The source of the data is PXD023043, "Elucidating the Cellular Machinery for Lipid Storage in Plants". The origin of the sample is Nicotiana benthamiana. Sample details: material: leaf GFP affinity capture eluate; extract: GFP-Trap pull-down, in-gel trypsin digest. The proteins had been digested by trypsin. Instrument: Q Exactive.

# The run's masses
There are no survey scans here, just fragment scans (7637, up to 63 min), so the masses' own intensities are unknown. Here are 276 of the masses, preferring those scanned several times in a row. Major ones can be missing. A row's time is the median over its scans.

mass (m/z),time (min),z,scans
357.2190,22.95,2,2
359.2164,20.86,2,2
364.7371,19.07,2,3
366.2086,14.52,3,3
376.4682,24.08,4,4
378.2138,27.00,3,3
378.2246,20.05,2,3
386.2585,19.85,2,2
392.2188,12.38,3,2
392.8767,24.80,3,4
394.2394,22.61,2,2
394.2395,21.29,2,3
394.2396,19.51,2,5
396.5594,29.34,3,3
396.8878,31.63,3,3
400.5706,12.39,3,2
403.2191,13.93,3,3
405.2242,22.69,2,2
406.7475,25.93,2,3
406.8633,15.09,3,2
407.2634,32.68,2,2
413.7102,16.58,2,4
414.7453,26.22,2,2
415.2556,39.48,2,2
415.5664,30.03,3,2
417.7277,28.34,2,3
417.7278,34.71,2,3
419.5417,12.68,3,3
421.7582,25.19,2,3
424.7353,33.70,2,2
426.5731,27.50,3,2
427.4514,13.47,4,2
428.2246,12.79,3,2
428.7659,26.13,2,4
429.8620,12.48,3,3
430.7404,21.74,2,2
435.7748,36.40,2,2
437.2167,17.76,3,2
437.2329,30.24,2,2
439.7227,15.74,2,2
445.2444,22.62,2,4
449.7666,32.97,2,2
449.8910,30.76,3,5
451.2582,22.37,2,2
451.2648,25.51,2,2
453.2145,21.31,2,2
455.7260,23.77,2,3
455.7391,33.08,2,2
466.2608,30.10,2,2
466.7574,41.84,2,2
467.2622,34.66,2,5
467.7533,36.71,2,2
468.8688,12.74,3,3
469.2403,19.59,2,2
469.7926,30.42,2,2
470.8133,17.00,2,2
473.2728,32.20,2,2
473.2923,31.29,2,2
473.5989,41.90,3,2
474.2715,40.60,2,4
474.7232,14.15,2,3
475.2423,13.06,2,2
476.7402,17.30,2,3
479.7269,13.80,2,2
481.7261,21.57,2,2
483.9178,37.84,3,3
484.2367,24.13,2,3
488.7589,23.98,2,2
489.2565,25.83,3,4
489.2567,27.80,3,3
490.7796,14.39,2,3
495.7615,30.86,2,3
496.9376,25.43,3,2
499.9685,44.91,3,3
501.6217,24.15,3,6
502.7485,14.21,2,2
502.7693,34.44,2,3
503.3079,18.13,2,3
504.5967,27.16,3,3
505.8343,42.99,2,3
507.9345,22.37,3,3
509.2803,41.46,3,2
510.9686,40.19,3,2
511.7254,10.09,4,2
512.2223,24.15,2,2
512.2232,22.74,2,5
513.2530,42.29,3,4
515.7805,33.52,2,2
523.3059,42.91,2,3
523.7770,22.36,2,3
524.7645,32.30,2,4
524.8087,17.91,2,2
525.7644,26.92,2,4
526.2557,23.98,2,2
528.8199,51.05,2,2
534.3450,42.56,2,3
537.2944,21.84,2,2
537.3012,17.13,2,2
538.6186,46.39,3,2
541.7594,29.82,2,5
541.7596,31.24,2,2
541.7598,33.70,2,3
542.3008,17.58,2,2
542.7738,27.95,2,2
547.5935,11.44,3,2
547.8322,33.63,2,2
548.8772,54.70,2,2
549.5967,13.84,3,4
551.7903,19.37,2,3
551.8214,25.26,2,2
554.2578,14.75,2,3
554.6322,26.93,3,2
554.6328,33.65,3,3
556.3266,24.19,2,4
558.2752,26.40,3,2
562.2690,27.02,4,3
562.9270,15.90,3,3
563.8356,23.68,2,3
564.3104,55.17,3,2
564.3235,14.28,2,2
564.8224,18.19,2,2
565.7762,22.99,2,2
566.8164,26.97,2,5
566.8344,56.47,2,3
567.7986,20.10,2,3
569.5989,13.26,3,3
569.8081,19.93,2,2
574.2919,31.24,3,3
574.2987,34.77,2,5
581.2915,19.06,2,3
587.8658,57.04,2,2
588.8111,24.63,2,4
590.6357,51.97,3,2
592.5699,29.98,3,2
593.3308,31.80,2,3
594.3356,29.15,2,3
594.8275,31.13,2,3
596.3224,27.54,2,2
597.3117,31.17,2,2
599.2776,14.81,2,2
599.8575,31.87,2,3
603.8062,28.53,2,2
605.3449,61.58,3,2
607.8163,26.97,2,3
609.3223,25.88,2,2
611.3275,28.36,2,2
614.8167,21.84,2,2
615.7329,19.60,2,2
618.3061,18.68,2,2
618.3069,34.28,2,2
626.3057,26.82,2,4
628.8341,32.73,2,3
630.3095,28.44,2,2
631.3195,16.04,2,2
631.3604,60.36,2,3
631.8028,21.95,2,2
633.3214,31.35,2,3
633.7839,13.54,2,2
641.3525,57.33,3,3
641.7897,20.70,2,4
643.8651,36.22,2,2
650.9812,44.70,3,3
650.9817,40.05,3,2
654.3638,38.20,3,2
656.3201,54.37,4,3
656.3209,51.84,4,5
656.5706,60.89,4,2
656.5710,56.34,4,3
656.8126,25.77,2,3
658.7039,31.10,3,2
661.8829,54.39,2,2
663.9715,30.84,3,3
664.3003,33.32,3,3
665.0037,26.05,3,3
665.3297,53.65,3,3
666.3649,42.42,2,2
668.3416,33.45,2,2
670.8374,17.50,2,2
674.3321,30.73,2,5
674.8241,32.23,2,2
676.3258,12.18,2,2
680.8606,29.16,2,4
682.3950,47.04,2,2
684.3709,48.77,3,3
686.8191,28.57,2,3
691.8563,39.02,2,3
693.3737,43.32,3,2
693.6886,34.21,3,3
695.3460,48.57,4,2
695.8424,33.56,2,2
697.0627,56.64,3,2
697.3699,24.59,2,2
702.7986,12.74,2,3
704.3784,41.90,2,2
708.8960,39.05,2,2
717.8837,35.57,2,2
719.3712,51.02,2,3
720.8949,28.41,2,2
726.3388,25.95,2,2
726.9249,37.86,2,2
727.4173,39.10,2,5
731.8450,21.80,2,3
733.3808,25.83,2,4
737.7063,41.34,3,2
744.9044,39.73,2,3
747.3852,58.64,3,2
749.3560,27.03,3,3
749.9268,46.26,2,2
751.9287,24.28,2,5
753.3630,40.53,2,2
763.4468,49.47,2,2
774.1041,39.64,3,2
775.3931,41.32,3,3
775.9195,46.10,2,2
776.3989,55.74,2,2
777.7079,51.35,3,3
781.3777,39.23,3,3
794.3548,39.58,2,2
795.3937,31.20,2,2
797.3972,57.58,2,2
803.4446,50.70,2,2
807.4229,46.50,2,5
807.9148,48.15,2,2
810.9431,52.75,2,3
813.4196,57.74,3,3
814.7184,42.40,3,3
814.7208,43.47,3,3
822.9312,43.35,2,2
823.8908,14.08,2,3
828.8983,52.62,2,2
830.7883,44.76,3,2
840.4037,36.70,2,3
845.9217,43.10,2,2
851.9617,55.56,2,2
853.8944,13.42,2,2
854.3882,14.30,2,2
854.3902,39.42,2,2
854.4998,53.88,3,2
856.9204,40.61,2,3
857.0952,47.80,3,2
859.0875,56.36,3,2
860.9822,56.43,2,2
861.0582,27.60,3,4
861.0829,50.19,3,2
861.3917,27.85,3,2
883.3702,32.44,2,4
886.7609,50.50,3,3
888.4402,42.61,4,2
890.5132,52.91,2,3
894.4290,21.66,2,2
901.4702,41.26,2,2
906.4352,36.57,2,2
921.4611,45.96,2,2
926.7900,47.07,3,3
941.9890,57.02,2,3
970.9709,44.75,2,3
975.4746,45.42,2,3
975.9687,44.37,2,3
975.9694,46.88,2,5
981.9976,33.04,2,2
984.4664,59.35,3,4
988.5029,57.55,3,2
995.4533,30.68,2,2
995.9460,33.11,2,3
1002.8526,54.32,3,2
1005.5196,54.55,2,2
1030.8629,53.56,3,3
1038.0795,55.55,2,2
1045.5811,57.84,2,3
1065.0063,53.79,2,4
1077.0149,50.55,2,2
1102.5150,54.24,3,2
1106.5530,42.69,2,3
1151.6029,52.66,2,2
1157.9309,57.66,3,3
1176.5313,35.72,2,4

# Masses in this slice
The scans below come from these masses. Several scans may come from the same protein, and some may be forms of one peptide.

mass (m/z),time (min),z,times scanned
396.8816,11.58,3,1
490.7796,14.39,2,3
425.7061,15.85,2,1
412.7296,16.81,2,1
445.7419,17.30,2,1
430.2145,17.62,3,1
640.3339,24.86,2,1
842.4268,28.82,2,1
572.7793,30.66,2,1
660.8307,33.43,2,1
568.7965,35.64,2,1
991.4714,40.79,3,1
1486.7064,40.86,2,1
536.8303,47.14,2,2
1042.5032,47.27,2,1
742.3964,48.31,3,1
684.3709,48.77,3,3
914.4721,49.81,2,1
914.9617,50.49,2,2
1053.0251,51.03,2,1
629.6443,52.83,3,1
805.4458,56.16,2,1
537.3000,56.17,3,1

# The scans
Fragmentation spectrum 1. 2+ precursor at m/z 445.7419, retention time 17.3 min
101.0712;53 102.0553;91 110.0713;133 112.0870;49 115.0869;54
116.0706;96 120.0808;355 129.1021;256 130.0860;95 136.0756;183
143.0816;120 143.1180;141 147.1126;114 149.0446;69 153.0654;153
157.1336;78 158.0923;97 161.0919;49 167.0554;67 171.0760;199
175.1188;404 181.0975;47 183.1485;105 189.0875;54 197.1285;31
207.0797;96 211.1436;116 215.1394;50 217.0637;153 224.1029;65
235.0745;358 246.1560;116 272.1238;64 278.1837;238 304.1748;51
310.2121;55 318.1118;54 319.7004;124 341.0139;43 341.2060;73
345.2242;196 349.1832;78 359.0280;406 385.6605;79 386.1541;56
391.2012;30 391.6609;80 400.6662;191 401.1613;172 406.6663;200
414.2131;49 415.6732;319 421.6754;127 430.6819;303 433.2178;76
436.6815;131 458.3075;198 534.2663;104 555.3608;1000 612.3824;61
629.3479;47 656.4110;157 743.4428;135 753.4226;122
Match: M[Oxidation]STPIVAR [0.99]
From: Eukaryotic translation initiation factor 3 subunit K (LOC104234409, A0A1U7X5Z3, Nicotiana sylvestris)
Matched peaks: imm(R-NH3) at 112.09 | y(1)-NH3 at 158.09 | b(2)-CH4SO at 171.08 | y(1) at 175.12 | a(2) at 207.08 | b(2)-H2O at 217.06 | b(2) at 235.07 | y(2) at 246.16 | b(3)-CH4SO at 272.12 | y(5)++ at 278.18 | internal PIV at 310.21 | b(3)-H2O at 318.11 | y(6)-H2O++ at 319.70 | y(3) at 345.22 | y(4) at 458.31 | y(5) at 555.36 | y(6) at 656.41 | y(7) at 743.44

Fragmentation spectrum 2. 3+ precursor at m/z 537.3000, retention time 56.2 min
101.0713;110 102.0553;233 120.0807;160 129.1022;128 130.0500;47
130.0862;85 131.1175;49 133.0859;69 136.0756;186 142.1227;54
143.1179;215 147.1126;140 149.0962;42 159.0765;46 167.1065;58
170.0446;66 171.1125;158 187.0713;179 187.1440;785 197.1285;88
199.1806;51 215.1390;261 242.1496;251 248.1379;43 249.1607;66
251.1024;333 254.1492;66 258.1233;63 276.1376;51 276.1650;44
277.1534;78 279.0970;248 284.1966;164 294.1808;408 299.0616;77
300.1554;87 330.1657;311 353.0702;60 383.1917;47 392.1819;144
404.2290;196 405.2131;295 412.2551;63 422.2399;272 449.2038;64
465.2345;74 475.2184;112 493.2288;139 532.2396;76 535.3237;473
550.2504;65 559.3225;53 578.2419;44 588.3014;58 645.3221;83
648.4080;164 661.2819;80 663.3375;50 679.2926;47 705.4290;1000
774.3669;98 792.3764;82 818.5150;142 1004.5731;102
Match: TIDYLGEIGLIQFK [0.99]
From: V-type proton ATPase subunit a (LOC107799704, A0A1S4AP74, Nicotiana tabacum)
Matched peaks: imm(Q) at 101.07 | imm(E) at 102.06 | imm(F) at 120.08 | y(1)-H2O at 129.10 | y(1)-NH3 at 130.09 | imm(Y) at 136.08 | internal LG-CO at 143.12 | y(1) at 147.11 | internal GE-CO at 159.08 | internal LG at 171.11 | internal GE at 187.07 | a(2) at 187.14 | b(2)-H2O at 197.13 | b(2) at 215.14 | internal IQ at 242.15 | internal DY-CO at 251.10 | y(2)-NH3 at 277.15 | internal DY at 279.10 | internal IGL at 284.20 | y(2) at 294.18 | internal LGE at 300.16 | b(3) at 330.17 | internal IDY at 392.18 | y(3)-H2O at 404.23 | y(3)-NH3 at 405.21 | internal GLIQ at 412.26 | y(3) at 422.24 | internal DYLG at 449.20 | a(4) at 465.23 | b(4)-H2O at 475.22 | b(4) at 493.23 | y(4) at 535.32 | b(5)-H2O at 588.30 | b(6)-H2O at 645.32 | y(5) at 648.41 | b(6) at 663.34 | y(6) at 705.43 | b(7)-H2O at 774.37 | b(7) at 792.38 | y(7) at 818.52 | y(9) at 1004.57

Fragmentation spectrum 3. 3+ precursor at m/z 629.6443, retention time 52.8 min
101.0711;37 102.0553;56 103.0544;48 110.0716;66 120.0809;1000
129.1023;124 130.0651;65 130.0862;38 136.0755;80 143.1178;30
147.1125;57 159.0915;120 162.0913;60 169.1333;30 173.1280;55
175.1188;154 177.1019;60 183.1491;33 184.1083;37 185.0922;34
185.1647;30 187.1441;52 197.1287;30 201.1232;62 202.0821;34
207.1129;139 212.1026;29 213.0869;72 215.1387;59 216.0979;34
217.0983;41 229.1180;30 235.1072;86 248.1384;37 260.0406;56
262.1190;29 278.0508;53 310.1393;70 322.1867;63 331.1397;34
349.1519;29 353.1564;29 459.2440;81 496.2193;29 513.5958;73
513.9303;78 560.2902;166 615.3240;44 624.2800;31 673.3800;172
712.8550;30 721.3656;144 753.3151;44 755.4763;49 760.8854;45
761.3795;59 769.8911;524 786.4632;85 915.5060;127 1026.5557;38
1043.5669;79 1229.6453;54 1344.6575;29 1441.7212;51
Match: FSNPPDWQEILTHFR [0.99]
From: ABC transporter E family member 2 (LOC104221556, A0A1U7VX02, Nicotiana sylvestris)
Matched peaks: imm(Q) at 101.07 | imm(E) at 102.06 | imm(H) at 110.07 | imm(F) at 120.08 | imm(W) at 159.09 | y(1) at 175.12 | internal NP-CO at 184.11 | internal PD-CO at 185.09 | internal LT-CO at 187.14 | internal LT-H2O at 197.13 | internal SN at 202.08 | a(2) at 207.11 | internal NP at 212.10 | internal PD at 213.09 | internal LT at 215.14 | b(2)-H2O at 217.10 | b(2) at 235.11 | internal PPD at 310.14 | y(2) at 322.19 | b(3)-H2O at 331.14 | b(3) at 349.15 | y(3) at 459.24 | internal PPDW at 496.22 | y(12)+++ at 513.60 | y(12)+++ isotope at 513.93 | y(4) at 560.29 | y(9)++ at 615.32 | internal PPDWQ at 624.28 | y(5) at 673.38 | y(11)-NH3++ at 712.86 | y(11)++ at 721.37 | internal PPDWQE at 753.32 | y(12)-H2O++ at 760.89 | y(12)-NH3++ at 761.38 | y(12)++ at 769.89 | y(6) at 786.46 | y(7) at 915.51 | y(8) at 1043.57 | y(9) at 1229.65 | y(10) at 1344.66 | y(11) at 1441.72

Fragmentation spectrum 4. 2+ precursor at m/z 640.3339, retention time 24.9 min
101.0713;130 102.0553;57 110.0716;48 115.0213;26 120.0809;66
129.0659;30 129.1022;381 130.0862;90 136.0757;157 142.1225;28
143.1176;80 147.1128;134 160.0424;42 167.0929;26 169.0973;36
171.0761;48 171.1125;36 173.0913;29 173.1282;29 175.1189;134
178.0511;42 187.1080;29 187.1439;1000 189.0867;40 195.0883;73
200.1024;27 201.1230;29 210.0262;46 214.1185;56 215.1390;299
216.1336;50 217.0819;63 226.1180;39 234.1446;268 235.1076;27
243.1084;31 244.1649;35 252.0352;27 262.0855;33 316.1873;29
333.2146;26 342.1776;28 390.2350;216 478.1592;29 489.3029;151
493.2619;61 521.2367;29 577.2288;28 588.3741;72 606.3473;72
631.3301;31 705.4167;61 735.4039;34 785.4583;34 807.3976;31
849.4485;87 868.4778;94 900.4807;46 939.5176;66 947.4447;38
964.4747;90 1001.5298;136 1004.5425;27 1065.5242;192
Match: TLTDNM[Oxidation]VVGVSK [0.99]
From: Large ribosomal subunit protein uL6c (LOC104233730, A0A1U7X3N2, Nicotiana sylvestris)
Matched peaks: y(1)-H2O at 129.10 | y(1)-NH3 at 130.09 | y(1) at 147.11 | internal VS-H2O at 169.10 | internal VS at 187.11 | a(2) at 187.14 | internal TD-CO at 189.09 | b(2) at 215.14 | y(2)-H2O at 216.13 | internal TD at 217.08 | y(2) at 234.14 | internal NM[Oxidation] at 262.09 | b(3) at 316.19 | y(3) at 333.21 | y(4) at 390.24 | internal TDNM[Oxidation] at 478.16 | y(5) at 489.30 | y(6) at 588.37 | precursor-H2O++ at 631.33 | y(7) at 735.40 | y(8) at 849.45 | y(9)-CH4SO at 900.48 | b(9) at 947.44 | y(9) at 964.47 | y(10)-CH4SO at 1001.53 | y(10) at 1065.52
Further peaks fit a co-eluting peptide: VNQAYVIGTSTK/2 at m/z 640.85, with b(2) at 214.12 | b(3) at 342.18 | y(5) at 493.26 | y(6) at 606.35 | y(7) at 705.42 | y(8) at 868.48 | y(9) at 939.52

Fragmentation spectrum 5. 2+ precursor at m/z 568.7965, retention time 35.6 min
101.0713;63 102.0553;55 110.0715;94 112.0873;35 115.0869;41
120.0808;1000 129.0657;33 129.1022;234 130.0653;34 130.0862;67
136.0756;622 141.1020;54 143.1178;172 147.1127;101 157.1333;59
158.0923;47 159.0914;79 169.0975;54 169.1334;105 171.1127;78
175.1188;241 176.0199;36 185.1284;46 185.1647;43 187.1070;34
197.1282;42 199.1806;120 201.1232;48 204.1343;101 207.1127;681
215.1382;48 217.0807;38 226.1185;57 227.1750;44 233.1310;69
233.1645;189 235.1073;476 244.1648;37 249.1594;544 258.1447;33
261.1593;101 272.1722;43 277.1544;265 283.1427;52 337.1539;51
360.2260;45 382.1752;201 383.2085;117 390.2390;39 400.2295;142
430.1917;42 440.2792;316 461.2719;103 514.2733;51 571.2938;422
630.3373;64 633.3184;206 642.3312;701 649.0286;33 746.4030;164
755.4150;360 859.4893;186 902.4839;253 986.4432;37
Match: SFFLAGNPQR [0.99]
From: Legumin B-like (LOC104215715, A0A1U7VG63, Nicotiana sylvestris)
Matched peaks: imm(Q) at 101.07 | imm(R-NH3) at 112.09 | imm(F) at 120.08 | internal AG at 129.07 | internal LA-CO at 157.13 | y(1)-NH3 at 158.09 | y(1) at 175.12 | internal LA at 185.13 | a(2) at 207.11 | internal PQ at 226.12 | internal FL-CO at 233.16 | b(2) at 235.11 | internal FL at 261.16 | b(3) at 382.18 | y(3) at 400.23 | y(4) at 514.27 | y(5) at 571.29 | y(6) at 642.33 | y(7) at 755.42 | y(8) at 902.48

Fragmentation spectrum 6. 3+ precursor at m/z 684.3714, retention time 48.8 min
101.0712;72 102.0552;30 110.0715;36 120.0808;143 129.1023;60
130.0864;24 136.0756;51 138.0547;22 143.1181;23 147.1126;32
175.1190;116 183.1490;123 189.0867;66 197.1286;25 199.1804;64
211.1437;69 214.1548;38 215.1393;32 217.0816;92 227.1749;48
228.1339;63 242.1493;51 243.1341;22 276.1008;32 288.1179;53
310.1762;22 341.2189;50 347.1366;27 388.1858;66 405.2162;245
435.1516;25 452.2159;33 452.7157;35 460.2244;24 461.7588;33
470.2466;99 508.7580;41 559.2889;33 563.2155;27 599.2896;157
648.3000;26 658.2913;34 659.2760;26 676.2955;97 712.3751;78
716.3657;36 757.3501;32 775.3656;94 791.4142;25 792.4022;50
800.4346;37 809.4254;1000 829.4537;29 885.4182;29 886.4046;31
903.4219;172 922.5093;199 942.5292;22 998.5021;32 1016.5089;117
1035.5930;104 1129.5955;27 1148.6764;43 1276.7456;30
Match: SEAM[Oxidation]QLVQIIIPIESAHR [0.99]
From: V-type proton ATPase subunit a (LOC107799704, A0A1S4AP74, Nicotiana tabacum)
Matched peaks: imm(Q) at 101.07 | imm(E) at 102.06 | imm(H) at 110.07 | y(1) at 175.12 | internal IP-CO at 183.15 | a(2) at 189.09 | internal II-CO at 199.18 | internal IP at 211.14 | internal QL-CO at 214.15 | internal IE-CO at 215.14 | b(2) at 217.08 | internal II at 227.17 | internal VQ at 228.13 | internal QL at 242.15 | internal IE at 243.13 | internal M[Oxidation]Q at 276.10 | b(3) at 288.12 | internal QLV at 341.22 | internal AM[Oxidation]Q at 347.14 | y(7)++ at 405.22 | b(4) at 435.15 | internal AM[Oxidation]QL at 460.22 | y(8)++ at 461.76 | y(4) at 470.25 | b(5) at 563.22 | y(5) at 599.29 | a(6) at 648.30 | b(6)-H2O at 658.29 | b(6)-NH3 at 659.28 | b(6) at 676.30 | y(6) at 712.38 | b(7)-H2O at 757.35 | b(7) at 775.37 | y(7)-H2O at 791.41 | y(7)-NH3 at 792.40 | y(7) at 809.43 | b(8)-H2O at 885.42 | b(8)-NH3 at 886.40 | b(8) at 903.42 | y(8) at 922.51 | b(9)-H2O at 998.50 | b(9) at 1016.51 | y(9) at 1035.59 | b(10) at 1129.60 | y(10) at 1148.68 | y(11) at 1276.75

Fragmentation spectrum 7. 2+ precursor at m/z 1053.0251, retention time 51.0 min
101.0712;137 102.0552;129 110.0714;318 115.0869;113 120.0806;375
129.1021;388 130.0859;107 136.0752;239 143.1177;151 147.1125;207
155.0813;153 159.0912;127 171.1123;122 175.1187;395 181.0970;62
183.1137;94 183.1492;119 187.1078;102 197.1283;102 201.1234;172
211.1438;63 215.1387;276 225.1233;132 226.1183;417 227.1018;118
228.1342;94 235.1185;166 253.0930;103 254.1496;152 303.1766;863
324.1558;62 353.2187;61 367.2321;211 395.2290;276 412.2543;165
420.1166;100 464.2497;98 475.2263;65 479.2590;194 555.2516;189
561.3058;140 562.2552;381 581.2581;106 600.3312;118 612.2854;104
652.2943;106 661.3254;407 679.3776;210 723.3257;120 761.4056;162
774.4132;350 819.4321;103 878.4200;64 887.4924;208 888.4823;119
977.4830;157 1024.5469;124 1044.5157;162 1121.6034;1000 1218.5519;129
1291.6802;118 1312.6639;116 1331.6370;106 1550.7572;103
Match: [Gln->pyro-Glu]-QGLLC[Carbamidomethyl]GSDGLPHLIVSGDQR [0.98]
From: Photosystem I reaction center subunit III (LOC104227234, A0A1U7WKB2, Nicotiana sylvestris)
Matched peaks: imm(Q) at 101.07 | imm(H) at 110.07 | internal GL-CO at 143.12 | internal GL at 171.11 | y(1) at 175.12 | internal LP-CO at 183.15 | internal VS at 187.11 | internal LP at 211.14 | internal PH at 235.12 | a(3) at 254.15 | y(2) at 303.18 | a(4) at 367.23 | b(4) at 395.23 | internal C[Carbamidomethyl]GSD at 420.12 | y(4) at 475.23 | b(5) at 555.25 | y(10)++ at 561.31 | y(5) at 562.26 | b(6) at 612.29 | y(6) at 661.33 | y(7) at 774.41 | y(8) at 887.49 | y(9) at 1024.55 | precursor-NH3++ at 1044.52 | y(10) at 1121.60 | b(12) at 1218.55 | b(13) at 1331.64

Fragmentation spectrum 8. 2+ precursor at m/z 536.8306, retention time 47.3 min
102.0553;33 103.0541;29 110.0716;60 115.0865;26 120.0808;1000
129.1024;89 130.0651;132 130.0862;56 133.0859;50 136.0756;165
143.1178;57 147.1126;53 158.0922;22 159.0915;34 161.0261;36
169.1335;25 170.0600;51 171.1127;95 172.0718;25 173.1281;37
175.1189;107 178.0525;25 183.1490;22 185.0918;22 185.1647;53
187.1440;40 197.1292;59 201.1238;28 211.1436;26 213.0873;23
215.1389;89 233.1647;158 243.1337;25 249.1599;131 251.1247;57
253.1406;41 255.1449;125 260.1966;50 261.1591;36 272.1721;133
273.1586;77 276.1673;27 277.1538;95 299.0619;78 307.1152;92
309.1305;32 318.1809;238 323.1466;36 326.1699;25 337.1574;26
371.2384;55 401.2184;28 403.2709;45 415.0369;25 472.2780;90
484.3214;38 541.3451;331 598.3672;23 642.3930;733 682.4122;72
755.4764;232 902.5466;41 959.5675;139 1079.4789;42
Match: LGFITGLVPR [0.99]
From: V-type proton ATPase subunit a (LOC107799704, A0A1S4AP74, Nicotiana tabacum)
Matched peaks: imm(F) at 120.08 | a(2) at 143.12 | y(1)-NH3 at 158.09 | internal VP-CO at 169.13 | b(2) at 171.11 | y(1) at 175.12 | internal IT-CO at 187.14 | internal VP at 197.13 | internal IT at 215.14 | internal FI-CO at 233.16 | y(2)-NH3 at 255.14 | internal FI at 261.16 | y(2) at 272.17 | b(3) at 318.18 | y(3) at 371.24 | y(4) at 484.32 | y(5) at 541.35 | y(6) at 642.39 | y(7) at 755.48 | y(8) at 902.55 | y(9) at 959.57

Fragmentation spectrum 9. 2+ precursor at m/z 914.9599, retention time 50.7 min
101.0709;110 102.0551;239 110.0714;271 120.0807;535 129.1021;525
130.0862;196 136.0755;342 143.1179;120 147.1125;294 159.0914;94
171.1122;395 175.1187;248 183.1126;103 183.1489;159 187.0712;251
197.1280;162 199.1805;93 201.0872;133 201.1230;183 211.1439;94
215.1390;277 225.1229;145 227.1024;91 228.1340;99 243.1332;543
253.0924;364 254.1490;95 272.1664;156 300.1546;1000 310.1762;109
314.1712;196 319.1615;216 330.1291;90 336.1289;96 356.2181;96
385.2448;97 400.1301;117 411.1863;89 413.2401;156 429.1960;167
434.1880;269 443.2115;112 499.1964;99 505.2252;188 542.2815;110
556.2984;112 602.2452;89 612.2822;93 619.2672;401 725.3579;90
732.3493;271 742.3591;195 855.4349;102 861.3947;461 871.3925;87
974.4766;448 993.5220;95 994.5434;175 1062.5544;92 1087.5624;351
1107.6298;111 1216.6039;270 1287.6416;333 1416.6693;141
Match: LGELEAELIEINAN[Deamidated]GDK [0.99]
From: V-type proton ATPase subunit a (LOC107799704, A0A1S4AP74, Nicotiana tabacum)
Matched peaks: imm(E) at 102.06 | y(1)-H2O at 129.10 | y(1)-NH3 at 130.09 | a(2) at 143.12 | y(1) at 147.11 | b(2) at 171.11 | internal GE at 187.07 | internal EA at 201.09 | internal EL-CO at 215.14 | internal EL-H2O at 225.12 | internal IN at 228.13 | internal EL at 243.13 | b(3) at 300.15 | internal LEA at 314.17 | y(3) at 319.16 | internal EAE at 330.13 | internal ELI at 356.22 | a(4) at 385.24 | b(4) at 413.24 | internal GELE at 429.20 | y(4) at 434.19 | internal ELEA at 443.21 | y(5) at 505.23 | b(5) at 542.28 | y(6)-NH3 at 602.25 | y(6) at 619.27 | y(7) at 732.35 | b(7) at 742.36 | y(8) at 861.39 | y(9) at 974.48 | y(10) at 1087.56 | y(11) at 1216.60 | y(12) at 1287.64

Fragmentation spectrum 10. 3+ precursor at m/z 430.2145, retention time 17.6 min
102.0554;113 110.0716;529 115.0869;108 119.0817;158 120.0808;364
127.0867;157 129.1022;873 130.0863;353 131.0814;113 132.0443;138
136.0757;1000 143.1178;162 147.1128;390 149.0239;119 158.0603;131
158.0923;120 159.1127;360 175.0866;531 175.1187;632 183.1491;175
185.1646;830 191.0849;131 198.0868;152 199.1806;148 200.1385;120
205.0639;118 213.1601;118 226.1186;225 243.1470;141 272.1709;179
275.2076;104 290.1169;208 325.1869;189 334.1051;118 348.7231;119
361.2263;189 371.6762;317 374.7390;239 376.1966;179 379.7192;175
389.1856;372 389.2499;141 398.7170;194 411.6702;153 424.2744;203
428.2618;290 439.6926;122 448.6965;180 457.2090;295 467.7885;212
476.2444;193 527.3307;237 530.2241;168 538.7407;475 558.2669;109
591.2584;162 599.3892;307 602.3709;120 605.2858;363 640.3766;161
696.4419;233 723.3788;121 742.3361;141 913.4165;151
Match: VIYGNHEDSVR [0.99]
From: mitogen-activated protein kinase kinase (LOC104211438, A0A1U7UX84, Nicotiana sylvestris)
Matched peaks: imm(E) at 102.06 | imm(H) at 110.07 | imm(Y) at 136.08 | y(1)-NH3 at 158.09 | y(1) at 175.12 | a(2) at 185.16 | b(2) at 213.16 | y(3) at 361.23 | y(6)++ at 371.68 | y(8)-NH3++ at 448.70 | y(8)++ at 457.21 | y(4) at 476.24 | y(9)-NH3++ at 530.22 | y(9)++ at 538.74 | y(5) at 605.29 | y(6) at 742.34 | y(8) at 913.42

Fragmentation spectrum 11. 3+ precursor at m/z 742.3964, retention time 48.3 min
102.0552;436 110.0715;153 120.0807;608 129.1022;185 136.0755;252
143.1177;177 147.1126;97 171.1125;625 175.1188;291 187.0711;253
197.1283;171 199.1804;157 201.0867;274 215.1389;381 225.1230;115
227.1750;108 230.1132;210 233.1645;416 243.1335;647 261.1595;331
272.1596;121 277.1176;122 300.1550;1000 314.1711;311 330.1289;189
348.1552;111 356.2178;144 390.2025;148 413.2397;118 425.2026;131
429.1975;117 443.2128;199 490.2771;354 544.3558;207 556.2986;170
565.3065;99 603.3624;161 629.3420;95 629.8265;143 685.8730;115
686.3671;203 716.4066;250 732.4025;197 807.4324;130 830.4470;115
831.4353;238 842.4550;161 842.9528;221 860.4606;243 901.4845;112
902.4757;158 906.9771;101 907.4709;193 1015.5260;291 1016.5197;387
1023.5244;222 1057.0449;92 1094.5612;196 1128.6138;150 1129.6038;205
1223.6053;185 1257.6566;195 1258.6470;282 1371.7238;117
Against scan 9, the neutral mass is about 396.26 Da heavier. Recurring here: that scan's b(2), b(3) and b(4). Shifted by that mass: that scan's y(4) to 830.45 (y(7) here), y(5) to 901.48 (y(8) here), y(6) to 1015.53 (y(9) here), y(7) to 1128.61 (y(10) here), y(8) to 1257.66 (y(11) here).
Match: LGELEAELIEINANGDKLQR [0.99]
From: V-type proton ATPase subunit a (LOC107799704, A0A1S4AP74, Nicotiana tabacum)
Matched peaks: imm(E) at 102.06 | a(2) at 143.12 | b(2) at 171.11 | y(1) at 175.12 | a(3) at 272.16 | b(3) at 300.16 | internal LEA at 314.17 | internal EAE at 330.13 | internal ELI at 356.22 | b(4) at 413.24 | internal GELE at 429.20 | internal ELEA at 443.21 | y(4) at 544.36 | y(10)-NH3++ at 556.30 | y(12)++ at 685.87 | y(6) at 716.41 | y(7) at 830.45 | y(15)++ at 842.46 | y(15)++ isotope at 842.95 | y(8) at 901.48 | y(16)++ at 906.98 | y(16)++ isotope at 907.47 | y(9) at 1015.53 | y(10) at 1128.61 | y(11) at 1257.66

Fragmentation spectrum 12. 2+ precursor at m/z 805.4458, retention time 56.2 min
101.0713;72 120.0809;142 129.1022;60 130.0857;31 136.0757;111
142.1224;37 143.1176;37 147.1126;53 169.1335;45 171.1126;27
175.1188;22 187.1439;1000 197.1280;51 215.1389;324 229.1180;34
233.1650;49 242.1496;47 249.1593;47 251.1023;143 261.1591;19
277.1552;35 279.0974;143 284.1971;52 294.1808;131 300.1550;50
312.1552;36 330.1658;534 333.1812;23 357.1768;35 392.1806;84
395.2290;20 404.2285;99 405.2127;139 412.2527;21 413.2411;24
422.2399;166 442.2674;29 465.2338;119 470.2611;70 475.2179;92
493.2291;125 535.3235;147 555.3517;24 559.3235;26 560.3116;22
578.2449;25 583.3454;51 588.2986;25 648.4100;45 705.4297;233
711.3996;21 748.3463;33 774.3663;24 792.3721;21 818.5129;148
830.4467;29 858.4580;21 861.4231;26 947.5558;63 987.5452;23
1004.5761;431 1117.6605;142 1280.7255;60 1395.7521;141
Same neutral mass as scan 2, in a different charge state and at about the same time. Shared peaks include that scan's y(1), y(2), y(3), y(4), y(5), y(6), y(7) and y(9).
Match: TIDYLGEIGLIQFK [0.99]
From: V-type proton ATPase subunit a (LOC107799704, A0A1S4AP74, Nicotiana tabacum)
Matched peaks: imm(Q) at 101.07 | imm(F) at 120.08 | y(1)-H2O at 129.10 | y(1)-NH3 at 130.09 | imm(Y) at 136.08 | internal LG-CO at 143.12 | y(1) at 147.11 | internal LG at 171.11 | a(2) at 187.14 | b(2)-H2O at 197.13 | b(2) at 215.14 | internal ID at 229.12 | internal IQ at 242.15 | internal DY-CO at 251.10 | y(2)-NH3 at 277.16 | internal DY at 279.10 | internal IGL at 284.20 | y(2) at 294.18 | internal LGE at 300.16 | b(3)-H2O at 312.16 | b(3) at 330.17 | internal GEIG at 357.18 | internal IDY at 392.18 | y(3)-H2O at 404.23 | y(3)-NH3 at 405.21 | internal GLIQ at 412.25 | internal LGEI at 413.24 | y(3) at 422.24 | a(4) at 465.23 | b(4)-H2O at 475.22 | b(4) at 493.23 | y(4) at 535.32 | b(5)-H2O at 588.30 | y(5) at 648.41 | y(6) at 705.43 | b(7)-H2O at 774.37 | b(7) at 792.37 | y(7) at 818.51 | y(8) at 947.56 | y(9)-NH3 at 987.55 | y(9) at 1004.58 | y(10) at 1117.66 | y(11) at 1280.73 | y(12) at 1395.75

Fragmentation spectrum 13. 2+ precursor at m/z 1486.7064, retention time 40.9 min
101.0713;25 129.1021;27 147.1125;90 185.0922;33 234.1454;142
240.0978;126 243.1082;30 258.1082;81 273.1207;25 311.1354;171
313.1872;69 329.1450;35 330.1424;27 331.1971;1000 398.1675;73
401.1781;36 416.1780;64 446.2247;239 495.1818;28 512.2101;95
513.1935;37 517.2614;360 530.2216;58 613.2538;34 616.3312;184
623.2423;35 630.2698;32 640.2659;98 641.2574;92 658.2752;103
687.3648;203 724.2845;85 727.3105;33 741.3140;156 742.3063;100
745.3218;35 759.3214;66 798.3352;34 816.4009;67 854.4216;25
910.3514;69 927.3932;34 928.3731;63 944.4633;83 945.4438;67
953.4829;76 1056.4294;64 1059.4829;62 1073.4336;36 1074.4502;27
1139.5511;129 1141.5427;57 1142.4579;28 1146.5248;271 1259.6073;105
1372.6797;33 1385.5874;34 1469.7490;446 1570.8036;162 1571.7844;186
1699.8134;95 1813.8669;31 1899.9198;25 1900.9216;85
Match: EQASNQTGEQSLETPLLSDQEAVADPSK [0.99]
From: a variant or close relative of V-type proton ATPase subunit a (LOC107799704, A0A1S4AP74, Nicotiana tabacum)
Matched peaks: imm(Q) at 101.07 | y(1)-H2O at 129.10 | y(1) at 147.11 | internal PS at 185.09 | y(2) at 234.15 | b(2)-H2O at 240.10 | internal NQ at 243.11 | b(2) at 258.11 | internal ASN at 273.12 | b(3)-H2O at 311.14 | y(3)-H2O at 313.19 | b(3) at 329.15 | internal SNQ at 330.14 | y(3) at 331.20 | b(4)-H2O at 398.17 | internal QASN at 401.18 | b(4) at 416.18 | y(4) at 446.22 | b(5)-H2O at 512.21 | b(5)-NH3 at 513.19 | y(5) at 517.26 | b(5) at 530.22 | y(6) at 616.33 | b(6)-H2O at 640.27 | b(6)-NH3 at 641.26 | b(6) at 658.28 | y(7) at 687.36 | b(7)-H2O at 741.31 | b(7)-NH3 at 742.31 | b(7) at 759.32 | b(8)-H2O at 798.34 | y(8) at 816.40 | b(9)-H2O at 927.39 | b(9)-NH3 at 928.37 | y(9) at 944.46 | b(10)-NH3 at 1056.43 | y(10) at 1059.48 | b(10) at 1073.43 | b(11)-H2O at 1142.46 | y(11) at 1146.52 | y(12) at 1259.61 | y(13) at 1372.68 | b(13)-NH3 at 1385.59 | y(14) at 1469.75 | y(15) at 1570.80 | y(16) at 1699.81 | y(18) at 1899.92

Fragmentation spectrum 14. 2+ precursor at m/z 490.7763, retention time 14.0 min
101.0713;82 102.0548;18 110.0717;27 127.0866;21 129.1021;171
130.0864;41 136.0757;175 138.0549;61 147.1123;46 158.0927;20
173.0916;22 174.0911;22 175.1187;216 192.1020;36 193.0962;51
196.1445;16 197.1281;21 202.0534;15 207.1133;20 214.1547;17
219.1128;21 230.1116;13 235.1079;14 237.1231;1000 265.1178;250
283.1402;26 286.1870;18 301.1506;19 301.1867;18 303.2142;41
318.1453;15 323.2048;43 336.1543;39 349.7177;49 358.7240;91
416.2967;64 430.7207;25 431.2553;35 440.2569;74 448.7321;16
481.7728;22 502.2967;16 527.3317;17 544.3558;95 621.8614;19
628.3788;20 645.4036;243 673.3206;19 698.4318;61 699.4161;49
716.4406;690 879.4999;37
Match: TYATQIKR [0.90]
From: V-type proton ATPase subunit a (LOC107799704, A0A1S4AP74, Nicotiana tabacum)
Matched peaks: imm(Q) at 101.07 | imm(Y) at 136.08 | y(1)-NH3 at 158.09 | internal AT at 173.09 | y(1) at 175.12 | internal YA-CO at 207.11 | internal TQ at 230.11 | internal YA at 235.11 | a(2) at 237.12 | b(2) at 265.12 | internal ATQ-H2O at 283.14 | y(2)-NH3 at 286.19 | internal ATQ at 301.15 | y(2) at 303.21 | b(3)-H2O at 318.15 | y(5)++ at 323.20 | b(3) at 336.15 | y(6)-H2O++ at 349.72 | y(6)++ at 358.72 | y(3) at 416.30 | y(7)++ at 440.26 | precursor-H2O++ at 481.77 | y(4)-NH3 at 527.33 | y(4) at 544.36 | y(5)-NH3 at 628.38 | y(5) at 645.40 | y(6)-H2O at 698.43 | y(6)-NH3 at 699.42 | y(6) at 716.44 | y(7) at 879.50

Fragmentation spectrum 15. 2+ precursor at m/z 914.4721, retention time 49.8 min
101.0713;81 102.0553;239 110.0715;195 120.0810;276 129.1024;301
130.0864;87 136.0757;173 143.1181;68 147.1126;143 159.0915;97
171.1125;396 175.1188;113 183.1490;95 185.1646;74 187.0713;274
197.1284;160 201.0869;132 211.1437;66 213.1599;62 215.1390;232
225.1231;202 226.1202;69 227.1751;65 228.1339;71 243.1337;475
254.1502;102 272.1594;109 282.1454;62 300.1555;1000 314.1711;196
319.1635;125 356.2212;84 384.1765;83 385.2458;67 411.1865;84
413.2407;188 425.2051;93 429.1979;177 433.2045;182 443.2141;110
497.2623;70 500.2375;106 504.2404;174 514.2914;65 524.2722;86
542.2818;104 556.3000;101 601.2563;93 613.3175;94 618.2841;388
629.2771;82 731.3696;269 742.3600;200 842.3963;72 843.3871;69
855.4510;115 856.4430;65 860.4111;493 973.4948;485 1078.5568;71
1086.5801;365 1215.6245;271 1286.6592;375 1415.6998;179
Relative to scan 9, the neutral mass is about 0.98 Da lighter. The peaks in common include that scan's b(2), b(3), b(4), b(5), b(7), y(1) and y(3). Shifted by that mass: that scan's y(4) to 433.20, y(5) to 504.24, y(6) to 618.28, y(7) to 731.37, y(8) to 860.41.
Match: LGELEAELIEINANGDK [0.99]
From: V-type proton ATPase subunit a (LOC107799704, A0A1S4AP74, Nicotiana tabacum)
Matched peaks: imm(E) at 102.06 | y(1)-H2O at 129.10 | y(1)-NH3 at 130.09 | a(2) at 143.12 | y(1) at 147.11 | b(2) at 171.11 | internal GE at 187.07 | internal EA at 201.09 | internal EL-CO at 215.14 | internal EL-H2O at 225.12 | internal LI at 227.18 | internal IN at 228.13 | internal EL at 243.13 | a(3) at 272.16 | b(3)-H2O at 282.15 | b(3) at 300.16 | internal LEA at 314.17 | y(3) at 319.16 | internal ELI at 356.22 | a(4) at 385.25 | b(4) at 413.24 | internal GELE at 429.20 | y(4) at 433.20 | internal ELEA at 443.21 | y(5) at 504.24 | b(5)-H2O at 524.27 | b(5) at 542.28 | y(6)-NH3 at 601.26 | b(6) at 613.32 | y(6) at 618.28 | y(7) at 731.37 | b(7) at 742.36 | y(8)-H2O at 842.40 | y(8)-NH3 at 843.39 | b(8) at 855.45 | y(8) at 860.41 | y(9) at 973.49 | y(10) at 1086.58 | y(11) at 1215.62 | y(12) at 1286.66 | y(13) at 1415.70

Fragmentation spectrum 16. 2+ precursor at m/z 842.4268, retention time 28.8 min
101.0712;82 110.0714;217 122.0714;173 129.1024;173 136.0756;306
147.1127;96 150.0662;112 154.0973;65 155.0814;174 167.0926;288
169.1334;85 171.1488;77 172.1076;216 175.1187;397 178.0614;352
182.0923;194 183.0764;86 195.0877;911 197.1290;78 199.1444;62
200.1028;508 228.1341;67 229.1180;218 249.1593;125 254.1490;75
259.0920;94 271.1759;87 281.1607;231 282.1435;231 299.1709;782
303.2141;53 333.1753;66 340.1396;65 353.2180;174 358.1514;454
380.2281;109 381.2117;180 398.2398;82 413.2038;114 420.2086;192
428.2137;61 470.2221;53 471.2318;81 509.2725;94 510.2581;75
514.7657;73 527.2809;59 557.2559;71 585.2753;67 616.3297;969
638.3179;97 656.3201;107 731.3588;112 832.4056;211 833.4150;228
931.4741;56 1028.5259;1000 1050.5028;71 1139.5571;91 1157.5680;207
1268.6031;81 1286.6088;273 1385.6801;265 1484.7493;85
Match: QAVVEEPVTDPVSGEK [0.99]
From: V-type proton ATPase subunit a (LOC107799704, A0A1S4AP74, Nicotiana tabacum)
Matched peaks: a(1) at 101.07 | y(1)-H2O at 129.10 | y(1) at 147.11 | internal PV-CO at 169.13 | internal VV-CO at 171.15 | a(2) at 172.11 | b(2)-H2O at 182.09 | b(2)-NH3 at 183.08 | internal PV at 197.13 | internal VV at 199.14 | b(2) at 200.10 | internal VE at 229.12 | internal EE at 259.09 | a(3) at 271.18 | b(3)-H2O at 281.16 | b(3)-NH3 at 282.14 | b(3) at 299.17 | y(3) at 333.18 | b(4)-H2O at 380.23 | b(4)-NH3 at 381.21 | b(4) at 398.24 | internal PVTD at 413.20 | y(4) at 420.21 | internal PVSGE at 470.22 | b(5)-H2O at 509.27 | b(5)-NH3 at 510.26 | y(10)++ at 514.77 | b(5) at 527.28 | y(6) at 616.33 | b(6)-H2O at 638.32 | b(6) at 656.32 | y(7) at 731.36 | y(8) at 832.41 | precursor-H2O++ at 833.42 | y(9) at 931.47 | y(10) at 1028.53 | b(10)-H2O at 1050.50 | y(11)-H2O at 1139.56 | y(11) at 1157.57 | y(12)-H2O at 1268.60 | y(12) at 1286.61 | y(13) at 1385.68 | y(14) at 1484.75

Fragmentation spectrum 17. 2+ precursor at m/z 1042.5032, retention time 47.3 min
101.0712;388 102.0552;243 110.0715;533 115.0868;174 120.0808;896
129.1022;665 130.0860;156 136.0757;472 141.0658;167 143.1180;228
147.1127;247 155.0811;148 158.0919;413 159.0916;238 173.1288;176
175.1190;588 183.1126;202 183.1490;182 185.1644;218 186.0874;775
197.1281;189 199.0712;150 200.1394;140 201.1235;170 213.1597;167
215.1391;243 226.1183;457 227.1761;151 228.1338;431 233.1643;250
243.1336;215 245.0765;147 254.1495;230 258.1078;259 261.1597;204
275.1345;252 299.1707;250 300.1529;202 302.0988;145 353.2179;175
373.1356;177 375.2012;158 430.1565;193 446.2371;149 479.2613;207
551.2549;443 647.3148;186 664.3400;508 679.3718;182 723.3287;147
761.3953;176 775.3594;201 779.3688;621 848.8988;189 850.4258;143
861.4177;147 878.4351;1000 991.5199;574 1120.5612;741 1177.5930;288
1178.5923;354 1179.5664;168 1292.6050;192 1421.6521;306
Match: no reliable match

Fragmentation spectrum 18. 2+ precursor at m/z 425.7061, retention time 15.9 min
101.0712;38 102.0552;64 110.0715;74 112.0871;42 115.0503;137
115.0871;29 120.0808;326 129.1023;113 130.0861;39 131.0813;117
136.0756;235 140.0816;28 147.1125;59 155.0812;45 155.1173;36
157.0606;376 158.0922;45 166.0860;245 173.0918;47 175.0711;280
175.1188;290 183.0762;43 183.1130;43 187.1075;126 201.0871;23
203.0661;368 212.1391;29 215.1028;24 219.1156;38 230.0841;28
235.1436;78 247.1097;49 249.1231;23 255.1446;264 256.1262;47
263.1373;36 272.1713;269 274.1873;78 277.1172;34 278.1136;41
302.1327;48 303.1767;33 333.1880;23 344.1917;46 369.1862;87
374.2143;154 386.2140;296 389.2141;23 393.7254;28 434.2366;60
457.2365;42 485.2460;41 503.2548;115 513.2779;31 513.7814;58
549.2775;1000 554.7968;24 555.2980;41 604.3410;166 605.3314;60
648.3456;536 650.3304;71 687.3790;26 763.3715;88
Match: SDVYNPR [0.99]
From: Legumin B-like (LOC104215715, A0A1U7VG63, Nicotiana sylvestris)
Matched peaks: imm(R-NH3) at 112.09 | imm(Y) at 136.08 | y(1)-NH3 at 158.09 | a(2) at 175.07 | y(1) at 175.12 | internal DV-CO at 187.11 | b(2) at 203.07 | internal DV at 215.10 | internal VY-CO at 235.14 | y(2)-NH3 at 255.14 | internal VY at 263.14 | y(2) at 272.17 | internal YN at 278.11 | b(3) at 302.13 | y(3)-NH3 at 369.19 | y(3) at 386.21 | y(4) at 549.28 | y(5) at 648.35 | y(6) at 763.37

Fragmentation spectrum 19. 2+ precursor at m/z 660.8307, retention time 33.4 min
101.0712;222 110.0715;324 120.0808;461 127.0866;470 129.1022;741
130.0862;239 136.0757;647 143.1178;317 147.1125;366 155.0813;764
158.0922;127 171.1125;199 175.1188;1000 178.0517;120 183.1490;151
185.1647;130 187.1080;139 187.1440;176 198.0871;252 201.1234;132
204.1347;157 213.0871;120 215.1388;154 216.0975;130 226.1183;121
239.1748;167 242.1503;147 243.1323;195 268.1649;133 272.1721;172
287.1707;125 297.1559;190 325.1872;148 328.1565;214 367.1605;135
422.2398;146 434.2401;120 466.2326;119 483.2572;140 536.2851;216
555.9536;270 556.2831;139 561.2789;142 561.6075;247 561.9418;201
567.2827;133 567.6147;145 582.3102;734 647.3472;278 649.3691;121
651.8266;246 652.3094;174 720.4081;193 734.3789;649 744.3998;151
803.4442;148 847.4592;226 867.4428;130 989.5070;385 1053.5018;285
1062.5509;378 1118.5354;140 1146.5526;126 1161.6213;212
Match: GPLGEM[Oxidation]AITYPR [0.90]
From: Large ribosomal subunit protein uL6c (LOC104233730, A0A1U7X3N2, Nicotiana sylvestris)
Matched peaks: a(2) at 127.09 | imm(Y) at 136.08 | b(2) at 155.08 | y(1)-NH3 at 158.09 | y(1) at 175.12 | b(3) at 268.16 | y(2) at 272.17 | b(4) at 325.19 | y(4) at 536.29 | y(5) at 649.37 | precursor-H2O++ at 651.83 | y(6) at 720.41 | y(7)-CH4SO at 803.44 | y(7) at 867.44 | y(9)-CH4SO at 989.51 | y(9) at 1053.50 | b(11) at 1146.55

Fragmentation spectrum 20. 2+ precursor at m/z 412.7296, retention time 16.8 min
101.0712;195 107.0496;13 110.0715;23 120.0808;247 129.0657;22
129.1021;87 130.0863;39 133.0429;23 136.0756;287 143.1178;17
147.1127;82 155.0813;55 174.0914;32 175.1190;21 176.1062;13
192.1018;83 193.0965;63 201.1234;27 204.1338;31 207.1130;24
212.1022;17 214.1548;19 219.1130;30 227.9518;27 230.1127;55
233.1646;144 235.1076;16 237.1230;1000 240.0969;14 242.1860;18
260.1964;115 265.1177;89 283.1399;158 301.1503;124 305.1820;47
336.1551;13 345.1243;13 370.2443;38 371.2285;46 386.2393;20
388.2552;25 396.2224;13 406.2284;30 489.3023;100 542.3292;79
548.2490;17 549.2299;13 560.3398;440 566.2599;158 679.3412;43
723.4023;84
Relative to scan 14, this peptide measures about 156.09 Da lighter. Shared peaks include that scan's b(2) and b(3). Shifted by that mass: scan 14's y(3) to 260.20 (y(2) here), y(4) to 388.26 (y(3) here), y(5) to 489.30 (y(4) here), y(6) to 560.34 (y(5) here), y(7) to 723.40 (y(6) here).
Match: TYATQIK [0.99]
From: V-type proton ATPase subunit a (LOC107799704, A0A1S4AP74, Nicotiana tabacum)
Matched peaks: imm(Q) at 101.07 | y(1)-H2O at 129.10 | y(1)-NH3 at 130.09 | imm(Y) at 136.08 | y(1) at 147.11 | internal YA-CO at 207.11 | internal TQ-H2O at 212.10 | internal TQ at 230.11 | internal YA at 235.11 | a(2) at 237.12 | y(2)-H2O at 242.19 | y(2) at 260.20 | b(2) at 265.12 | internal ATQ-H2O at 283.14 | internal ATQ at 301.15 | b(3) at 336.16 | y(3)-H2O at 370.24 | y(3)-NH3 at 371.23 | y(3) at 388.26 | y(4) at 489.30 | y(5)-H2O at 542.33 | y(5) at 560.34 | y(6) at 723.40
Further peaks fit a co-eluting peptide: FIC[Carbamidomethyl]TTGK/2 at m/z 413.71, with y(2) at 204.13 | y(3) at 305.18 | y(4) at 406.23 | y(5) at 566.26 | y(6) at 679.34

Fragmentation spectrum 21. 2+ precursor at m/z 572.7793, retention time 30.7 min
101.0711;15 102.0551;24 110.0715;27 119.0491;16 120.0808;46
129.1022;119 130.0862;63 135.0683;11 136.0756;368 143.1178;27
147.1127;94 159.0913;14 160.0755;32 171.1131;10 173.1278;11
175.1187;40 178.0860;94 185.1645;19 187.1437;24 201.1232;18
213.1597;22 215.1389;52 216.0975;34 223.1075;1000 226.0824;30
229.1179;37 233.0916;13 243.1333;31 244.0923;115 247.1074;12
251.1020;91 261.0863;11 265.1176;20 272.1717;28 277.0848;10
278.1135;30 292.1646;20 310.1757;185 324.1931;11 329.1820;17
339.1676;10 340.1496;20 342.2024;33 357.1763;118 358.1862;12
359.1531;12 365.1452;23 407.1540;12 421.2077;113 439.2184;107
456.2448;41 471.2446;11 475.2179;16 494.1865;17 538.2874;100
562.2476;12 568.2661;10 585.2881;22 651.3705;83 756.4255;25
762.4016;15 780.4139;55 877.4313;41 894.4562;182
Match: SYNELVEYK [0.99]
From: V-type proton ATPase subunit a (LOC107799704, A0A1S4AP74, Nicotiana tabacum)
Matched peaks: imm(E) at 102.06 | y(1)-H2O at 129.10 | y(1)-NH3 at 130.09 | imm(Y) at 136.08 | y(1) at 147.11 | internal LV-CO at 185.16 | internal VE-CO at 201.12 | internal LV at 213.16 | internal EL-CO at 215.14 | internal NE-CO at 216.10 | a(2) at 223.11 | internal NE-H2O at 226.08 | internal VE at 229.12 | b(2)-H2O at 233.09 | internal EL at 243.13 | internal NE at 244.09 | b(2) at 251.10 | internal YN at 278.11 | y(2)-H2O at 292.16 | y(2) at 310.18 | internal ELV-H2O at 324.19 | internal NEL-H2O at 339.17 | internal ELV at 342.20 | internal NEL at 357.18 | b(3) at 365.15 | internal YNE at 407.15 | y(3)-H2O at 421.21 | y(3) at 439.22 | internal NELV at 456.24 | internal ELVE at 471.24 | b(4) at 494.19 | y(4) at 538.29 | y(5) at 651.37 | y(6)-H2O at 762.40 | y(6) at 780.41 | y(7)-NH3 at 877.43 | y(7) at 894.46

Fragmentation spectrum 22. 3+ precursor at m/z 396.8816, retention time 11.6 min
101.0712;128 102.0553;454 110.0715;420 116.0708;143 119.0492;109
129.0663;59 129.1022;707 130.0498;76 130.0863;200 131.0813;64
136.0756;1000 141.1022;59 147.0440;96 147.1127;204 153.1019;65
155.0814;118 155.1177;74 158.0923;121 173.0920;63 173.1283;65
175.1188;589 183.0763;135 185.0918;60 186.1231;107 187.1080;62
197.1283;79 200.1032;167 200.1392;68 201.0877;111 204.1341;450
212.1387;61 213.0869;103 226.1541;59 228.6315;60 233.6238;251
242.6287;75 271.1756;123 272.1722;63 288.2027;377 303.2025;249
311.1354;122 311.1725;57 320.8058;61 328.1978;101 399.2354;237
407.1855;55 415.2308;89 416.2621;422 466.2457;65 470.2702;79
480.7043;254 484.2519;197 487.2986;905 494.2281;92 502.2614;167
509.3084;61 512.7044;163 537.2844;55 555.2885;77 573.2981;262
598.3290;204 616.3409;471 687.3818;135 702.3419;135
Match: KAQSSAEAQLR [0.99]
From: V-type proton ATPase subunit a (LOC107799704, A0A1S4AP74, Nicotiana tabacum)
Matched peaks: imm(Q) at 101.07 | imm(E) at 102.06 | y(1)-NH3 at 158.09 | internal AE-CO at 173.09 | y(1) at 175.12 | internal AE-H2O at 183.08 | internal AQ at 200.10 | b(2) at 200.14 | internal AE at 201.09 | b(5)-H2O++ at 242.63 | y(2)-NH3 at 271.18 | y(2) at 288.20 | b(3)-NH3 at 311.17 | b(3) at 328.20 | y(3)-NH3 at 399.24 | b(4) at 415.23 | y(3) at 416.26 | y(4)-NH3 at 470.27 | b(5)-H2O at 484.25 | y(4) at 487.30 | b(5) at 502.26 | b(6)-H2O at 555.29 | b(6) at 573.30 | y(5)-H2O at 598.33 | y(5) at 616.34 | y(6) at 687.38 | b(7) at 702.34

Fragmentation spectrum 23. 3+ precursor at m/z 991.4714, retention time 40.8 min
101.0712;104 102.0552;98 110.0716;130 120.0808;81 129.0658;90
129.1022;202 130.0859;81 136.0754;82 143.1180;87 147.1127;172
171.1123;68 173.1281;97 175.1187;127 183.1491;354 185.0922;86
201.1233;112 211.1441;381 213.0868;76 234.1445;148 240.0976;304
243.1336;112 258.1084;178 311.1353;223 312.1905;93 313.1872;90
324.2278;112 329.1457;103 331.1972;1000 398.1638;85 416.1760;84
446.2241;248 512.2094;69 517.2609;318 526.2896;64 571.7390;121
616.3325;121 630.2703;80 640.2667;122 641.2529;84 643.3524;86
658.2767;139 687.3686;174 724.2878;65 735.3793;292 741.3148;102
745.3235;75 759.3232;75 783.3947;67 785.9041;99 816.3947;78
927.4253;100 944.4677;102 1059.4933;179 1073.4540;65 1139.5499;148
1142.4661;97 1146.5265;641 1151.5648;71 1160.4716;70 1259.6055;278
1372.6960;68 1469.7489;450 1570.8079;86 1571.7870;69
The same neutral mass as scan 13, in a different charge state and at about the same time. The peaks in common include scan 13's y(7), y(9), y(10), y(11), y(12), y(13), y(14) and y(15).
Match: EQASNQTGEQSLETPLLSDQEAVADPSK [0.99]
From: a variant or close relative of V-type proton ATPase subunit a (LOC107799704, A0A1S4AP74, Nicotiana tabacum)
Matched peaks: imm(Q) at 101.07 | a(1) at 102.06 | y(1)-H2O at 129.10 | y(1)-NH3 at 130.09 | internal AV-CO at 143.12 | y(1) at 147.11 | internal AV at 171.11 | internal SL-CO at 173.13 | internal PL-CO at 183.15 | internal PS at 185.09 | internal SL at 201.12 | internal PL at 211.14 | internal DP at 213.09 | y(2) at 234.14 | b(2)-H2O at 240.10 | internal LE at 243.13 | b(2) at 258.11 | b(3)-H2O at 311.14 | internal TPL at 312.19 | y(3)-H2O at 313.19 | internal PLL at 324.23 | b(3) at 329.15 | y(3) at 331.20 | b(4)-H2O at 398.16 | b(4) at 416.18 | y(4) at 446.22 | b(5)-H2O at 512.21 | y(5) at 517.26 | internal PLLSD at 526.29 | y(6) at 616.33 | b(6)-H2O at 640.27 | b(6)-NH3 at 641.25 | b(6) at 658.28 | y(7) at 687.37 | y(14)++ at 735.38 | b(7)-H2O at 741.31 | b(7) at 759.32 | y(15)++ at 785.90 | y(9) at 944.47 | y(10) at 1059.49 | b(10) at 1073.45 | b(11)-H2O at 1142.47 | y(11) at 1146.53 | b(11) at 1160.47 | y(12) at 1259.61 | y(13) at 1372.70 | y(14) at 1469.75 | y(15) at 1570.81

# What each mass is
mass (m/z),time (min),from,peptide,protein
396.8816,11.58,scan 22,KAQSSAEAQLR,V-type proton ATPase subunit a (A0A1S4AP74)
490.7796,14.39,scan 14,TYATQIKR,V-type proton ATPase subunit a (A0A1S4AP74)
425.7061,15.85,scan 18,SDVYNPR,Legumin B-like (A0A1U7VG63)
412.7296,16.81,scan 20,TYATQIK,V-type proton ATPase subunit a (A0A1S4AP74)
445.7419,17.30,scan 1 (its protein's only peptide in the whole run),M[Oxidation]STPIVAR,Eukaryotic translation initiation factor 3 subunit K (A0A1U7X5Z3) (rests on one peptide)
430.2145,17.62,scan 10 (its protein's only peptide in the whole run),VIYGNHEDSVR,mitogen-activated protein kinase kinase (A0A1U7UX84) (rests on one peptide)
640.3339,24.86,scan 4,TLTDNM[Oxidation]VVGVSK,Large ribosomal subunit protein uL6c (A0A1U7X3N2)
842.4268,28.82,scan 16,QAVVEEPVTDPVSGEK,V-type proton ATPase subunit a (A0A1S4AP74)
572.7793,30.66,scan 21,SYNELVEYK,V-type proton ATPase subunit a (A0A1S4AP74)
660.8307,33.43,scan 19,GPLGEM[Oxidation]AITYPR,Large ribosomal subunit protein uL6c (A0A1U7X3N2)
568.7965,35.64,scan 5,SFFLAGNPQR,Legumin B-like (A0A1U7VG63)
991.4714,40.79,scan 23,EQASNQTGEQSLETPLLSDQEAVADPSK,a variant or close relative of V-type proton ATPase subunit a (A0A1S4AP74)
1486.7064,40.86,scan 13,EQASNQTGEQSLETPLLSDQEAVADPSK,a variant or close relative of V-type proton ATPase subunit a (A0A1S4AP74)
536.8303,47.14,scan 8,LGFITGLVPR,V-type proton ATPase subunit a (A0A1S4AP74)
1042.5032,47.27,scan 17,unknown,-
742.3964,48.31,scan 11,LGELEAELIEINANGDKLQR,V-type proton ATPase subunit a (A0A1S4AP74)
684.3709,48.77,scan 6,SEAM[Oxidation]QLVQIIIPIESAHR,V-type proton ATPase subunit a (A0A1S4AP74)
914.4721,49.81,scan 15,LGELEAELIEINANGDK,V-type proton ATPase subunit a (A0A1S4AP74)
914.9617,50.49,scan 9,LGELEAELIEINAN[Deamidated]GDK,V-type proton ATPase subunit a (A0A1S4AP74)
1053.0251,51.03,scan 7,[Gln->pyro-Glu]-QGLLC[Carbamidomethyl]GSDGLPHLIVSGDQR,Photosystem I reaction center subunit III (A0A1U7WKB2)
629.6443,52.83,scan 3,FSNPPDWQEILTHFR,ABC transporter E family member 2 (A0A1U7VX02)
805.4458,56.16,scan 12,TIDYLGEIGLIQFK,V-type proton ATPase subunit a (A0A1S4AP74)
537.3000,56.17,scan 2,TIDYLGEIGLIQFK,V-type proton ATPase subunit a (A0A1S4AP74)

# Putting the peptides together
- Scans 2, 6, 8, 9, 11, 12, 13, 14, 15, 16, 20, 21, 22 and 23: 11 peptides of V-type proton ATPase subunit a (LOC107799704, A0A1S4AP74, Nicotiana tabacum) or of its close relatives.
- Scans 4 and 19: 2 peptides of Large ribosomal subunit protein uL6c (LOC104233730, A0A1U7X3N2, Nicotiana sylvestris). These scans cover residues 75-86 and 118-129 of its 228 residues.
- Scans 5 and 18: 2 peptides of Legumin B-like (LOC104215715, A0A1U7VG63, Nicotiana sylvestris). These scans cover residues 203-212 and 330-336 of its 496 residues.